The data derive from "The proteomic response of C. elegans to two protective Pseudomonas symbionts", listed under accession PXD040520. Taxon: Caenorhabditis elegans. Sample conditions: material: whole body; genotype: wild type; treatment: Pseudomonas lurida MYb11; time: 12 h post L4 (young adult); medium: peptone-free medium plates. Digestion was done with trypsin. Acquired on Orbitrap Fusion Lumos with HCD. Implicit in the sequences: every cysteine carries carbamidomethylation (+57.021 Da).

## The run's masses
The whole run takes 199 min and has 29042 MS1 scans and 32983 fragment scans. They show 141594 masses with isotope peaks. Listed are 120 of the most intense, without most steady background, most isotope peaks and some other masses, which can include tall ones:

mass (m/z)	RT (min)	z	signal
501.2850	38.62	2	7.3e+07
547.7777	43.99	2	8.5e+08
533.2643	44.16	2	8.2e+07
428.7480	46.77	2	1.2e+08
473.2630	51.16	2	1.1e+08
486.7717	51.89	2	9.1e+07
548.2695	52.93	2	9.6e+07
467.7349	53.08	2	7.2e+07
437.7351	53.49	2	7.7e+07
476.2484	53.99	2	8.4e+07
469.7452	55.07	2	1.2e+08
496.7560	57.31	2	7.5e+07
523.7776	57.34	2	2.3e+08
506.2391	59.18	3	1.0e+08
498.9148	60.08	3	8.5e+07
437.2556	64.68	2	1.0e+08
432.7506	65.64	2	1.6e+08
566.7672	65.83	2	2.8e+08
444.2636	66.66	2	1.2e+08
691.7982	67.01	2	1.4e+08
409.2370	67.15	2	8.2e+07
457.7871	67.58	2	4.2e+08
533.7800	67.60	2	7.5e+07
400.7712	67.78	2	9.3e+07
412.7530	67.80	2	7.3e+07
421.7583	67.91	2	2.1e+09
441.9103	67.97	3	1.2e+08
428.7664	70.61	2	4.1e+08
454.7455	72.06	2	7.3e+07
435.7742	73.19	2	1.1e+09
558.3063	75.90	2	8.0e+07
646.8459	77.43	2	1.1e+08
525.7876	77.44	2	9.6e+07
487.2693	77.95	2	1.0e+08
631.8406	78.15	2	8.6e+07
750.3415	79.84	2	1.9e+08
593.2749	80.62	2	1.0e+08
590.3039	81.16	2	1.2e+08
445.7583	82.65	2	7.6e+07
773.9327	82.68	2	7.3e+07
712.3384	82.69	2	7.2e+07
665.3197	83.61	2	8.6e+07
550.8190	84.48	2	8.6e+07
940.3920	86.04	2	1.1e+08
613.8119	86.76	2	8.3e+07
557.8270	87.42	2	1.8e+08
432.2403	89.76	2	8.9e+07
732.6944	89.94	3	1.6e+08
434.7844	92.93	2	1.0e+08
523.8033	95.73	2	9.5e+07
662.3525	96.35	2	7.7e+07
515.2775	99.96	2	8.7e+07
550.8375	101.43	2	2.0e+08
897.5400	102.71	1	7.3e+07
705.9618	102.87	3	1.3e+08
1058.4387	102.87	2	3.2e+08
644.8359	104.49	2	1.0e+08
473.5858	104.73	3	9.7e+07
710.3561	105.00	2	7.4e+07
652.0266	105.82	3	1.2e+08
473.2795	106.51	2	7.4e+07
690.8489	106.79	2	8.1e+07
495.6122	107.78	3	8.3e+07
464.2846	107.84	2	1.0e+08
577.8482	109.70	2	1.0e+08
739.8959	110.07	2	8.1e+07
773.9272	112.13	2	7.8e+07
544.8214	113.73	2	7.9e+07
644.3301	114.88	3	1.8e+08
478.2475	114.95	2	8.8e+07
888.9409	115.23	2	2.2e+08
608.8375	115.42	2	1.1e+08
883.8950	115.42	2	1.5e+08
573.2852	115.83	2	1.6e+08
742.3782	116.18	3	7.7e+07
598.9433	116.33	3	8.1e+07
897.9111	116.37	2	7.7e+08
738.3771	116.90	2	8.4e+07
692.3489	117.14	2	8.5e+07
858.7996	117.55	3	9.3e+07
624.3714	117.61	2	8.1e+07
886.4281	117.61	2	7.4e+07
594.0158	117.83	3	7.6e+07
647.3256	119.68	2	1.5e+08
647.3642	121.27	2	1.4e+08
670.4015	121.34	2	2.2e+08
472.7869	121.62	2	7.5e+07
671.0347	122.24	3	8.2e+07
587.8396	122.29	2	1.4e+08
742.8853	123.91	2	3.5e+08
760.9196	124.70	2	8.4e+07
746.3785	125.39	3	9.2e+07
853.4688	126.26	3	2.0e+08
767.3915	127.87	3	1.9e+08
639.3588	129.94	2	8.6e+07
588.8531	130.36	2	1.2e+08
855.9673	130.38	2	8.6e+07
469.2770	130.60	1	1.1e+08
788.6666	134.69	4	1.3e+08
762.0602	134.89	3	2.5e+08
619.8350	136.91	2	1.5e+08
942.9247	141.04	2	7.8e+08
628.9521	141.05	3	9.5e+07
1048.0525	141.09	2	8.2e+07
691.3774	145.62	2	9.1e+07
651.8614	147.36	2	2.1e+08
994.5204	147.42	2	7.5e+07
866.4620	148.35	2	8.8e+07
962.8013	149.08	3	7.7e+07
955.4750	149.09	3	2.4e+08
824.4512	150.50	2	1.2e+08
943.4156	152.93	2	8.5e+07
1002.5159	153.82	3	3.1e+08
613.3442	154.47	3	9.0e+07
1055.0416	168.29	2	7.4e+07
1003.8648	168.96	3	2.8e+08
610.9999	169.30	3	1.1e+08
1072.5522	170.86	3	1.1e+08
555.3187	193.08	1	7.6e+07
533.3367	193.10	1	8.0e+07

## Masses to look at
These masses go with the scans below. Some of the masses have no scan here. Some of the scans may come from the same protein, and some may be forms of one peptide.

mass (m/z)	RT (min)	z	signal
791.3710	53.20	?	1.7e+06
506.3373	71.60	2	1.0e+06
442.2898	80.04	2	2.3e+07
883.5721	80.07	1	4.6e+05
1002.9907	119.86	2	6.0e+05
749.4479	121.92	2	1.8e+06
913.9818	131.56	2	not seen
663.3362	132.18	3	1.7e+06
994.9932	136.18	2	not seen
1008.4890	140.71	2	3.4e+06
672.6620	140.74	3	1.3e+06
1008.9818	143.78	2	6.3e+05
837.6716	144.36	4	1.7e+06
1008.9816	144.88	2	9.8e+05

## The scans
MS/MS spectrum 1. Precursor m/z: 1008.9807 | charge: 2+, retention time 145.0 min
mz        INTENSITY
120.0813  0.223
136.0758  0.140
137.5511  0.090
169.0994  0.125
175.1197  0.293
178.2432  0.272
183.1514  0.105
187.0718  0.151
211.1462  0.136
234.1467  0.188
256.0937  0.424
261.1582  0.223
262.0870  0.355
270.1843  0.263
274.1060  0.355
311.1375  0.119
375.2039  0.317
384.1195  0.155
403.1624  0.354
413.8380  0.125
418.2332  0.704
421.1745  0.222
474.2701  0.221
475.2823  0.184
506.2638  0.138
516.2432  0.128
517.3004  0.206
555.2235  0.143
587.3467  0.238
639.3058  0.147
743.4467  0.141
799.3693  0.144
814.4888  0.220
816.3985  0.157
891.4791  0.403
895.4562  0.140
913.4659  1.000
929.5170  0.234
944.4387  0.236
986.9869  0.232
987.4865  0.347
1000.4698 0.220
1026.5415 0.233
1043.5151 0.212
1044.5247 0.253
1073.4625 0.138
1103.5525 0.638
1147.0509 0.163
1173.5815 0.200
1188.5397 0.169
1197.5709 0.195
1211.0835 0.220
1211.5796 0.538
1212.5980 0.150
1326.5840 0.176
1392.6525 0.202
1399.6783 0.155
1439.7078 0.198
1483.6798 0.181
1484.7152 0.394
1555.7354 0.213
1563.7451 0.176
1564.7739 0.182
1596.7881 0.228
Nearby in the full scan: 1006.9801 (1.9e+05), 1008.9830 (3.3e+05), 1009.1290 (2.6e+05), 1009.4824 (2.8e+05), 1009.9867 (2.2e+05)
Marked peaks:
261.1582  y2 +NK
375.2039  y3 +N
474.2701  y4 +V
587.3467  y5 +I
743.4467  y7 +GV
814.4888  y8 +A
929.5170  y9 +N[Deamidated]
1044.5247  y10 +D
1173.5815  y11 +E
1483.6798  y13 +YF
1596.7881  y14 +I
274.1060  b3 +DGT
421.1745  b4 +F
1026.5415  y10-H2O
256.0937  b3-H2O
403.1624  b4-H2O
516.2432  b5-H2O
1000.4698  parent-NH3(2+)
270.1843  int(GVI)
120.0813  immonium F
136.0758  immonium Y
Sequence: DGTFIYFEDN[Deamidated]AGVIVNNK
Confidence: 99%
Source protein: Large ribosomal subunit protein uL14 (rpl-23, P48158)

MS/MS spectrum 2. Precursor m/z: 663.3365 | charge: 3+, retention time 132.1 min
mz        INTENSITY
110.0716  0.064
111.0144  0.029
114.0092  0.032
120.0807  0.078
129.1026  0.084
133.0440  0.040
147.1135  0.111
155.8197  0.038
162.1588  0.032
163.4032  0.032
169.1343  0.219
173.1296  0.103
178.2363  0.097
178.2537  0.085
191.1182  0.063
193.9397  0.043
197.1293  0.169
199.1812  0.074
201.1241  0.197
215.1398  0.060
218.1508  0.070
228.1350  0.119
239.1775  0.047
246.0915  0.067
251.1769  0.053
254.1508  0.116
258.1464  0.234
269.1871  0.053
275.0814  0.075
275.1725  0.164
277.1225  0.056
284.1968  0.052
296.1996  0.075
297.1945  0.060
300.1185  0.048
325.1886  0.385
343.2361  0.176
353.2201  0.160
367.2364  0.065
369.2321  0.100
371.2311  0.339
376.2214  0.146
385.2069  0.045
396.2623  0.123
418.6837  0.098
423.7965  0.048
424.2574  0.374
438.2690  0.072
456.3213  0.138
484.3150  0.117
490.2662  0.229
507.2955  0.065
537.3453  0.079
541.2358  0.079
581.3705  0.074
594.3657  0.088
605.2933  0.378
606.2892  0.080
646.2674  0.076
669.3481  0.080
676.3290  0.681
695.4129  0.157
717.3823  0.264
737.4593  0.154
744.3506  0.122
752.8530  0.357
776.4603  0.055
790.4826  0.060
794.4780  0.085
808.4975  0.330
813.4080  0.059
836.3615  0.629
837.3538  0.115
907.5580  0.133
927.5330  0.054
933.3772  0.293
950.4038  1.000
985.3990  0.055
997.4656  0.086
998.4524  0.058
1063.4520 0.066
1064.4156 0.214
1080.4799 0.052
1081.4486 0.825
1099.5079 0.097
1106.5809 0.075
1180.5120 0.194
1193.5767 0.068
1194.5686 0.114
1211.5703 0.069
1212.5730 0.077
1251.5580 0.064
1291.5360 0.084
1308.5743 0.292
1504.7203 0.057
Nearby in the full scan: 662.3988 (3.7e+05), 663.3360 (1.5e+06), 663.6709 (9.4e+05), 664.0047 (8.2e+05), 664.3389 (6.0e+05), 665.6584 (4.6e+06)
Marked peaks:
147.1135  y1 +K
218.1508  y2 +A
275.1725  y3 +G
376.2214  y4 +T
490.2662  y5 +N
605.2933  y6 +D
676.3290  y7 +A
836.3615  y8 +C
418.6837  y8(2+)
950.4038  y9 +N
1081.4486  y10 +M
1180.5120  y11 +V
1251.5580  y12 +A
1308.5743  y13 +G
752.8530  y15(2+) +PV
201.1241  b2 +IS
371.2311  b4 +LG
484.3150  b5 +L
581.3705  b6 +P
737.4593  b8 +VG
808.4975  b9 +A
907.5580  b10 +V
129.1026  y1-H2O
258.1464  y3-NH3
933.3772  y9-NH3
1064.4156  y10-NH3
1291.5360  y13-NH3
296.1996  b3-H2O
353.2201  b4-H2O
790.4826  b9-H2O
173.1296  a2
343.2361  a4
456.3213  a5
169.1343  int(PV-CO)
197.1293  int(PV)
228.1350  int(VGA)
246.0915  int(MN)
254.1508  int(PVG)
275.0814  int(NC)
284.1968  int(LGL)
325.1886  int(PVGA)
367.2364  int(GLPV)
424.2574  int(PVGAV)
133.0440  immonium C(cam)
Sequence: ISLGLPVGAVMNCADNTGAK
Confidence: 99%
Source protein: Large ribosomal subunit protein uL14 (rpl-23, P48158)

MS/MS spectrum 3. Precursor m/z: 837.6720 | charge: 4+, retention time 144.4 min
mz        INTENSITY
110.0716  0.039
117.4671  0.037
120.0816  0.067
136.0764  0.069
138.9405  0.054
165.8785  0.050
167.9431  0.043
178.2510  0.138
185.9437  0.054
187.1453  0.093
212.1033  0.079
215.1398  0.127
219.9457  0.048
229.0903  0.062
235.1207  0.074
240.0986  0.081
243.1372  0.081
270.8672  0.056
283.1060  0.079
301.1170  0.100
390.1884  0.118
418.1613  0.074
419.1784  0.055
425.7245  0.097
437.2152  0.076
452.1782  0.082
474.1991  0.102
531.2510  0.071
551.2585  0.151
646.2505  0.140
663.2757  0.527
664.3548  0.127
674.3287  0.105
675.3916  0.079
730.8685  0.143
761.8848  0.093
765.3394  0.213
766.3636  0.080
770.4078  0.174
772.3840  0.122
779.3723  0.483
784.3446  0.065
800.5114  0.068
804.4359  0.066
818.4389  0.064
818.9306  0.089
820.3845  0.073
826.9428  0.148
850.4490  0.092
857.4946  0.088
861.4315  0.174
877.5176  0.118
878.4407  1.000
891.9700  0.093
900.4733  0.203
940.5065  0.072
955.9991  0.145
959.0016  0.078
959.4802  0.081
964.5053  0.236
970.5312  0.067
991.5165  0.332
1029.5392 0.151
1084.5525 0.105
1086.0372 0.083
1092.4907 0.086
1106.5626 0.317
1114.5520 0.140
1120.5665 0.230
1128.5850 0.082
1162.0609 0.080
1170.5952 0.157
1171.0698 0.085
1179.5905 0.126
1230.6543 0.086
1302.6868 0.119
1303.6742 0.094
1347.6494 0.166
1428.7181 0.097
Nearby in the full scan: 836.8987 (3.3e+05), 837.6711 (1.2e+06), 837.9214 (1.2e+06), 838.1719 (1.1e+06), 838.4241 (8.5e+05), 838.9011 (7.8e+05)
Marked peaks: no assignments
Sequence: no reliable match

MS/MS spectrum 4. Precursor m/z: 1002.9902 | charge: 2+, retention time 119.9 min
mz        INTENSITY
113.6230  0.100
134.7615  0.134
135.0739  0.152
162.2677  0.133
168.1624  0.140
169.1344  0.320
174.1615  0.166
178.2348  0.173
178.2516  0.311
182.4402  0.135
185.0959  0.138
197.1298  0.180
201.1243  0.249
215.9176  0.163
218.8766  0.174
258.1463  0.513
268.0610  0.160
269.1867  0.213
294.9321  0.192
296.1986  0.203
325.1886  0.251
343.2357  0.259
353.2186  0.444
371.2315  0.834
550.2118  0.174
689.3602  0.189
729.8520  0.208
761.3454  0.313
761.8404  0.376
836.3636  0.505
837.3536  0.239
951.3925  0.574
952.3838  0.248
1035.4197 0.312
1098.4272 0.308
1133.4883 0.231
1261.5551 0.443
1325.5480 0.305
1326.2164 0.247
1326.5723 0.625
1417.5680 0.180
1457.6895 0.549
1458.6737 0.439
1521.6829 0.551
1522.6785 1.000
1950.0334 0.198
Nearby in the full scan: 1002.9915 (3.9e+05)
Compared with scan 2, this peptide measures about 16.98 Da heavier. Shared peaks include that scan's b2, b4 and y8. Moved by the same mass, divided by the ion's charge: that scan's y10 to 1098.4272, y13 to 1325.5480, y15(2+) to 761.3454.
Marked peaks:
836.3636  y8
951.3925  y9 +N[Deamidated]
1098.4272  y10 +M[Oxidation]
1325.5480  y13 +GAV
1521.6829  y15 +PV
761.3454  y15(2+)
201.1243  b2 +IS
371.2315  b4 +LG
258.1463  y3-NH3
1261.5551  y13-CH4SO
1457.6895  y15-CH4SO
296.1986  b3-H2O
353.2186  b4-H2O
343.2357  a4
325.1886  int(PVGA)
761.8404  y15(2+) iso1
1522.6785  y15 iso1
Sequence: ISLGLPVGAVM[Oxidation]N[Deamidated]CADNTGAK
Confidence: 75%
Alternative assignments: ISLGLPVGAVM[Oxidation]NCADN[Deamidated]TGAK 10%
Positional isomers that this scan does not fully resolve.
Source protein: Large ribosomal subunit protein uL14 (rpl-23, P48158)

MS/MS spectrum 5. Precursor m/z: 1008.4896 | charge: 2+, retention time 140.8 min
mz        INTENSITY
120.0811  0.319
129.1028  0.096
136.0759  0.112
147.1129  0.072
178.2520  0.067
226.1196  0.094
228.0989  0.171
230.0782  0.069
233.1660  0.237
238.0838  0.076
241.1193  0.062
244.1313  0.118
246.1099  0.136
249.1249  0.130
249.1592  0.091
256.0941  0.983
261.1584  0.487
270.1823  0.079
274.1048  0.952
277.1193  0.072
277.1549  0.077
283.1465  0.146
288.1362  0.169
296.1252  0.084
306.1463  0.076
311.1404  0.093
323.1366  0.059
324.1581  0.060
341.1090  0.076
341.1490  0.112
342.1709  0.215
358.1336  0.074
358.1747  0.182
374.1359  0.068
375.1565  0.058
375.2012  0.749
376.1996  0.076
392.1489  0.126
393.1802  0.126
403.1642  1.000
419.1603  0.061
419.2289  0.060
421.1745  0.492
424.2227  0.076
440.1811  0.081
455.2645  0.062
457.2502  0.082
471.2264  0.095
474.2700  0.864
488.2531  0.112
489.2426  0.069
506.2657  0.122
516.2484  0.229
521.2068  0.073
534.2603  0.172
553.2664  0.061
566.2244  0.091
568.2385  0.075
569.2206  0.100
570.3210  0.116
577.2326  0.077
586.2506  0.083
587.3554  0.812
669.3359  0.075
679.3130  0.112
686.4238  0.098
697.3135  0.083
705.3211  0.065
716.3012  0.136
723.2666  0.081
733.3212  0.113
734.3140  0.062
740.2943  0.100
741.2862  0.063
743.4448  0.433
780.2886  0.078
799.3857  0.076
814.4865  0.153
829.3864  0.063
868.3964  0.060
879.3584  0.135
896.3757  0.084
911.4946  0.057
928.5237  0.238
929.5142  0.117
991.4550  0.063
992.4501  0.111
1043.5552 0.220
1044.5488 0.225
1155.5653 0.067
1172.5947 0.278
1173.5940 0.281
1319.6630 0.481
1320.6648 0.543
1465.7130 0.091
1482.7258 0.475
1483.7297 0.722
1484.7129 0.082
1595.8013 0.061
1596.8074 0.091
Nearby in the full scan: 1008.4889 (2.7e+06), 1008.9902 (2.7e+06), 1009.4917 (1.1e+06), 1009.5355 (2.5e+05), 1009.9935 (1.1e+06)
Relative to scan 1, the neutral mass is about 0.98 Da lighter. Shared peaks include scan 1's b3, b4, y2, y3, y4, y5, y7 and y8. Shifted by that mass: scan 1's y9 to 928.5237, y10 to 1043.5552, y11 to 1172.5947, y13 to 1482.7258, y14 to 1595.8013.
Marked peaks:
147.1129  y1 +K
261.1584  y2 +N
375.2012  y3 +N
474.2700  y4 +V
587.3554  y5 +I
686.4238  y6 +V
743.4448  y7 +G
814.4865  y8 +A
928.5237  y9 +N
1043.5552  y10 +D
1172.5947  y11 +E
1319.6630  y12 +F
1482.7258  y13 +Y
1595.8013  y14 +I
274.1048  b3 +DGT
421.1745  b4 +F
534.2603  b5 +I
697.3135  b6 +Y
129.1028  y1-H2O
244.1313  y2-NH3
358.1747  y3-NH3
457.2502  y4-NH3
570.3210  y5-NH3
911.4946  y9-NH3
1155.5653  y11-NH3
1465.7130  y13-NH3
256.0941  b3-H2O
403.1642  b4-H2O
516.2484  b5-H2O
679.3130  b6-H2O
246.1099  a3
393.1802  a4
506.2657  a5
230.0782  int(DN)
249.1249  int(TF)
249.1592  int(IY-CO)
270.1823  int(GVI)
277.1193  int(FE)
277.1549  int(IY)
283.1465  int(YF-CO)
288.1362  int(GTF-H2O)
306.1463  int(GTF)
311.1404  int(YF)
374.1359  int(FED-H2O)
392.1489  int(FED)
419.2289  int(GTFI)
424.2227  int(FIY)
440.1811  int(YFE)
553.2664  int(IYFE)
120.0811  immonium F
136.0759  immonium Y
1173.5940  y11 iso1
1320.6648  y12 iso1
1483.7297  y13 iso1
1596.8074  y14 iso1
Sequence: DGTFIYFEDNAGVIVNNK
Confidence: 99%
Source protein: Large ribosomal subunit protein uL14 (rpl-23, P48158)

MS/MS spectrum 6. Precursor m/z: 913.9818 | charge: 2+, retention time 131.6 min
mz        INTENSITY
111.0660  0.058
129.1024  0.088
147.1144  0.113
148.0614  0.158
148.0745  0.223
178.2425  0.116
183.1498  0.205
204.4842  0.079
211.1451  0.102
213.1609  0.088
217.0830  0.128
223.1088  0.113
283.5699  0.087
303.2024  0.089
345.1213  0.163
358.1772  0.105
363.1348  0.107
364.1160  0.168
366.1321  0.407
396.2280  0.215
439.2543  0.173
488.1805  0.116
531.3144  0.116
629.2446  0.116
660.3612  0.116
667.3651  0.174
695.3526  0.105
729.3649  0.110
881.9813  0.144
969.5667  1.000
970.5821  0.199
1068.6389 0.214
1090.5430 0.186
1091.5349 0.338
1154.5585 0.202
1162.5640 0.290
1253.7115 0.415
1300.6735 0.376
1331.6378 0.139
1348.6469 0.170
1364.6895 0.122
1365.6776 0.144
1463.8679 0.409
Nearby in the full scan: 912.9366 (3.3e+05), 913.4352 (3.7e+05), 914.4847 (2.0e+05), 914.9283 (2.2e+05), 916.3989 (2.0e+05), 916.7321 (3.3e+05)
Marked peaks:
147.1144  y1 +K
303.2024  y3 +GV
531.3144  y5 +ID
660.3612  y6 +E
969.5667  y9 +PVL
1068.6389  y10 +V
1253.7115  y12 +GQ
1463.8679  y14 +PL
217.0830  b2 +SE
364.1160  b3 +M[Oxidation]
129.1024  y1-H2O
881.9813  parent-CH4SO(2+)
396.2280  int(PLGQ)
439.2543  int(PVLE)
667.3651  int(PVLEID)
Sequence: SEM[Oxidation]PLGQVPVLEIDGVK
Confidence: 99%
Source protein: Probable glutathione S-transferase gst-36 (gst-36, Q09607)

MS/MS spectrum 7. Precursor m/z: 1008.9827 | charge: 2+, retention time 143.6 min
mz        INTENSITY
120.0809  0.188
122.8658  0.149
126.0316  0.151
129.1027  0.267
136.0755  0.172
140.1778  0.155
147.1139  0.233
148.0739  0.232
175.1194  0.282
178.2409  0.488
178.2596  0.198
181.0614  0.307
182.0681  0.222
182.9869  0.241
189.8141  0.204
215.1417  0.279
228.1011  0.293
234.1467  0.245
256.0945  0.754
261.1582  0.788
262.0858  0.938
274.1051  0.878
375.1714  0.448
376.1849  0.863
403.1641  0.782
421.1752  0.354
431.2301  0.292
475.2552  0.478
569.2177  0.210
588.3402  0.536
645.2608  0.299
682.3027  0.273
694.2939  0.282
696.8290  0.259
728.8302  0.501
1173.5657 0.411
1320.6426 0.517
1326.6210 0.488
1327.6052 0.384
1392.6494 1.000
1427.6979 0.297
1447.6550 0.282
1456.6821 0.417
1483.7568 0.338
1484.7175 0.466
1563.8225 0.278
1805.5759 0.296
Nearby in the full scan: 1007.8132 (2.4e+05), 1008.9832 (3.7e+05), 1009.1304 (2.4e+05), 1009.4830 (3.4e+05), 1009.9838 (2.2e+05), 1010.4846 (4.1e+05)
Same precursor as scan 1. A modification may sit on another residue here, which would move the fragments between the two sites. Shared peaks include that scan's b3, b4 and y2.
Marked peaks:
147.1139  y1 +K
261.1582  y2 +N
376.1849  y3 +N[Deamidated]
475.2552  y4 +V
588.3402  y5 +I
1320.6426  y12
274.1051  b3 +DGT
421.1752  b4 +F
129.1027  y1-H2O
256.0945  b3-H2O
403.1641  b4-H2O
120.0809  immonium F
136.0755  immonium Y
Sequence: DGTFIYFEDNAGVIVN[Deamidated]NK
Confidence: 95%
Source protein: Large ribosomal subunit protein uL14 (rpl-23, P48158)

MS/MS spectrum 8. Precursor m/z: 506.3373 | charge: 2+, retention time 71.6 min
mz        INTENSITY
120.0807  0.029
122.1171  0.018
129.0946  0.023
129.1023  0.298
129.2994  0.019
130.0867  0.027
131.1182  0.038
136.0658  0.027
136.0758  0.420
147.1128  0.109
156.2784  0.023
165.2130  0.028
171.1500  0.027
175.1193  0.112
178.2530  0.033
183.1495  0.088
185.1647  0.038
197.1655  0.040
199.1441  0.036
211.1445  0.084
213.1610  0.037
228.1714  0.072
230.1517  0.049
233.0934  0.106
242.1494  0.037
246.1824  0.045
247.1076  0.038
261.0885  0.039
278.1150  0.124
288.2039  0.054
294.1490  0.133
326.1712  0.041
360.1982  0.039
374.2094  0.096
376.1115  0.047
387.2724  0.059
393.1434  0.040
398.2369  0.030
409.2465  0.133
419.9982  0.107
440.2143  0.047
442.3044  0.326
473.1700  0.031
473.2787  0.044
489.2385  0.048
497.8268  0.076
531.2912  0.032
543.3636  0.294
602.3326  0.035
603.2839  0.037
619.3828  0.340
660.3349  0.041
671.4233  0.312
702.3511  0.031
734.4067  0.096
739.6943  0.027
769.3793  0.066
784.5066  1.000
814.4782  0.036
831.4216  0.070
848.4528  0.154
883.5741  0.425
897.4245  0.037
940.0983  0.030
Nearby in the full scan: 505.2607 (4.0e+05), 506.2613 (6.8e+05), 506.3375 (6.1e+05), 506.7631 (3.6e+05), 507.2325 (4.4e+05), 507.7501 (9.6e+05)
Marked peaks:
175.1193  y1 +R
288.2039  y2 +I
387.2724  y3 +V
543.3636  y5 +GV
671.4233  y6 +Q
784.5066  y7 +L
883.5741  y8 +V
228.1714  b2 +KV
211.1445  b2-NH3
497.8268  parent-NH3(2+)
Sequence: KVLQGVVIR
Confidence: 99%
Source protein: Large ribosomal subunit protein uL14 (rpl-23, P48158)

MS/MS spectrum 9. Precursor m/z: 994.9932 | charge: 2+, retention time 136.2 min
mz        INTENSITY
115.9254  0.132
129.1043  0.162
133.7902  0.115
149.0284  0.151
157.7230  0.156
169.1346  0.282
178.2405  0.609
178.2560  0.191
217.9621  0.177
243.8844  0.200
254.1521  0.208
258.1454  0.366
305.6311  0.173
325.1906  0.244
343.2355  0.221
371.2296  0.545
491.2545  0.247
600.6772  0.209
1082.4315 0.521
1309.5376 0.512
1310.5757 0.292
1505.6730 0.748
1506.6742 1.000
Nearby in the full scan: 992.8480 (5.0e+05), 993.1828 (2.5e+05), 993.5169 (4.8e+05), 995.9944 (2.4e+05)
Compared with scan 2, the neutral mass is about 0.98 Da heavier. Recurring here: scan 2's b4. Moved by the same mass: scan 2's y5 to 491.2545, y10 to 1082.4315, y13 to 1309.5376.
Marked peaks:
491.2545  y5
1082.4315  y10
1309.5376  y13 +GAV
1505.6730  y15 +PV
371.2296  b4
258.1454  y3-NH3
343.2355  a4
254.1521  int(PVG)
325.1906  int(PVGA)
1506.6742  y15 iso1
Sequence: ISLGLPVGAVMNCADN[Deamidated]TGAK
Confidence: 70%
Alternative assignments: ISLGLPVGAVMN[Deamidated]CADNTGAK 15%
Positional isomers that this scan does not fully resolve.
Source protein: Large ribosomal subunit protein uL14 (rpl-23, P48158), if the peptide is right

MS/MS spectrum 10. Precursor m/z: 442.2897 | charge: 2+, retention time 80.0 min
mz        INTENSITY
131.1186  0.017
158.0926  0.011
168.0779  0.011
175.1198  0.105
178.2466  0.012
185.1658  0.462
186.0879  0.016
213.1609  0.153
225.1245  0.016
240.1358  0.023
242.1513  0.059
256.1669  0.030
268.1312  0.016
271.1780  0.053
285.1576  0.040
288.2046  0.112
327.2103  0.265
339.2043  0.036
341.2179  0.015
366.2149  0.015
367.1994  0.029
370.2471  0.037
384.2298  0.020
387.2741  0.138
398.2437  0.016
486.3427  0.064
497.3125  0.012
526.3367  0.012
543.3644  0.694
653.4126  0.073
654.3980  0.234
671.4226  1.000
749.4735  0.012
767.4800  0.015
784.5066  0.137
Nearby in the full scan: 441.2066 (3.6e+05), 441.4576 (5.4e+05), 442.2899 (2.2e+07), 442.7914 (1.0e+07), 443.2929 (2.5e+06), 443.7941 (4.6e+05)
Compared with scan 8, the neutral mass is about 128.10 Da lighter. The peaks in common include scan 8's y1, y2, y3, y5, y6 and y7.
Marked peaks:
175.1198  y1 +R
288.2046  y2 +I
387.2741  y3 +V
486.3427  y4 +V
543.3644  y5 +G
671.4226  y6 +Q
784.5066  y7 +L
213.1609  b2 +VL
341.2179  b3 +Q
398.2437  b4 +G
497.3125  b5 +V
158.0926  y1-NH3
271.1780  y2-NH3
370.2471  y3-NH3
526.3367  y5-NH3
654.3980  y6-NH3
767.4800  y7-NH3
185.1658  a2
186.0879  int(QG)
242.1513  int(LQ)
256.1669  int(GVV)
285.1576  int(QGV)
Sequence: VLQGVVIR
Confidence: 99%
Source protein: Large ribosomal subunit protein uL14 (rpl-23, P48158)

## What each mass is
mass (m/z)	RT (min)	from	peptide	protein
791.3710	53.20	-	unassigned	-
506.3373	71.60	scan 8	KVLQGVVIR	rpl-23
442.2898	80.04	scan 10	VLQGVVIR	rpl-23
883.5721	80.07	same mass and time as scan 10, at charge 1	VLQGVVIR	rpl-23
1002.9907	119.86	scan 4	ISLGLPVGAVM[Oxidation]N[Deamidated]CADNTGAK (site uncertain)	rpl-23
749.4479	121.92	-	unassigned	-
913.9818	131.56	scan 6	SEM[Oxidation]PLGQVPVLEIDGVK	gst-36
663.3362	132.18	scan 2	ISLGLPVGAVMNCADNTGAK	rpl-23
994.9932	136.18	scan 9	ISLGLPVGAVMNCADN[Deamidated]TGAK (uncertain)	rpl-23, if the peptide is right
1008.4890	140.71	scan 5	DGTFIYFEDNAGVIVNNK	rpl-23
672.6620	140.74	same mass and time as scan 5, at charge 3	DGTFIYFEDNAGVIVNNK	rpl-23
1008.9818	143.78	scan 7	DGTFIYFEDNAGVIVN[Deamidated]NK	rpl-23
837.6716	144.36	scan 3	unassigned	-
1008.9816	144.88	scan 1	DGTFIYFEDN[Deamidated]AGVIVNNK	rpl-23

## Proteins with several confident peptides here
- Scans 1, 2, 4, 5, 7, 8 and 10: 4 peptides of Large ribosomal subunit protein uL14 (rpl-23, P48158). These scans cover residues 16-35, 75-83 and 92-109 of its 140 residues. Scan 9 may belong here too.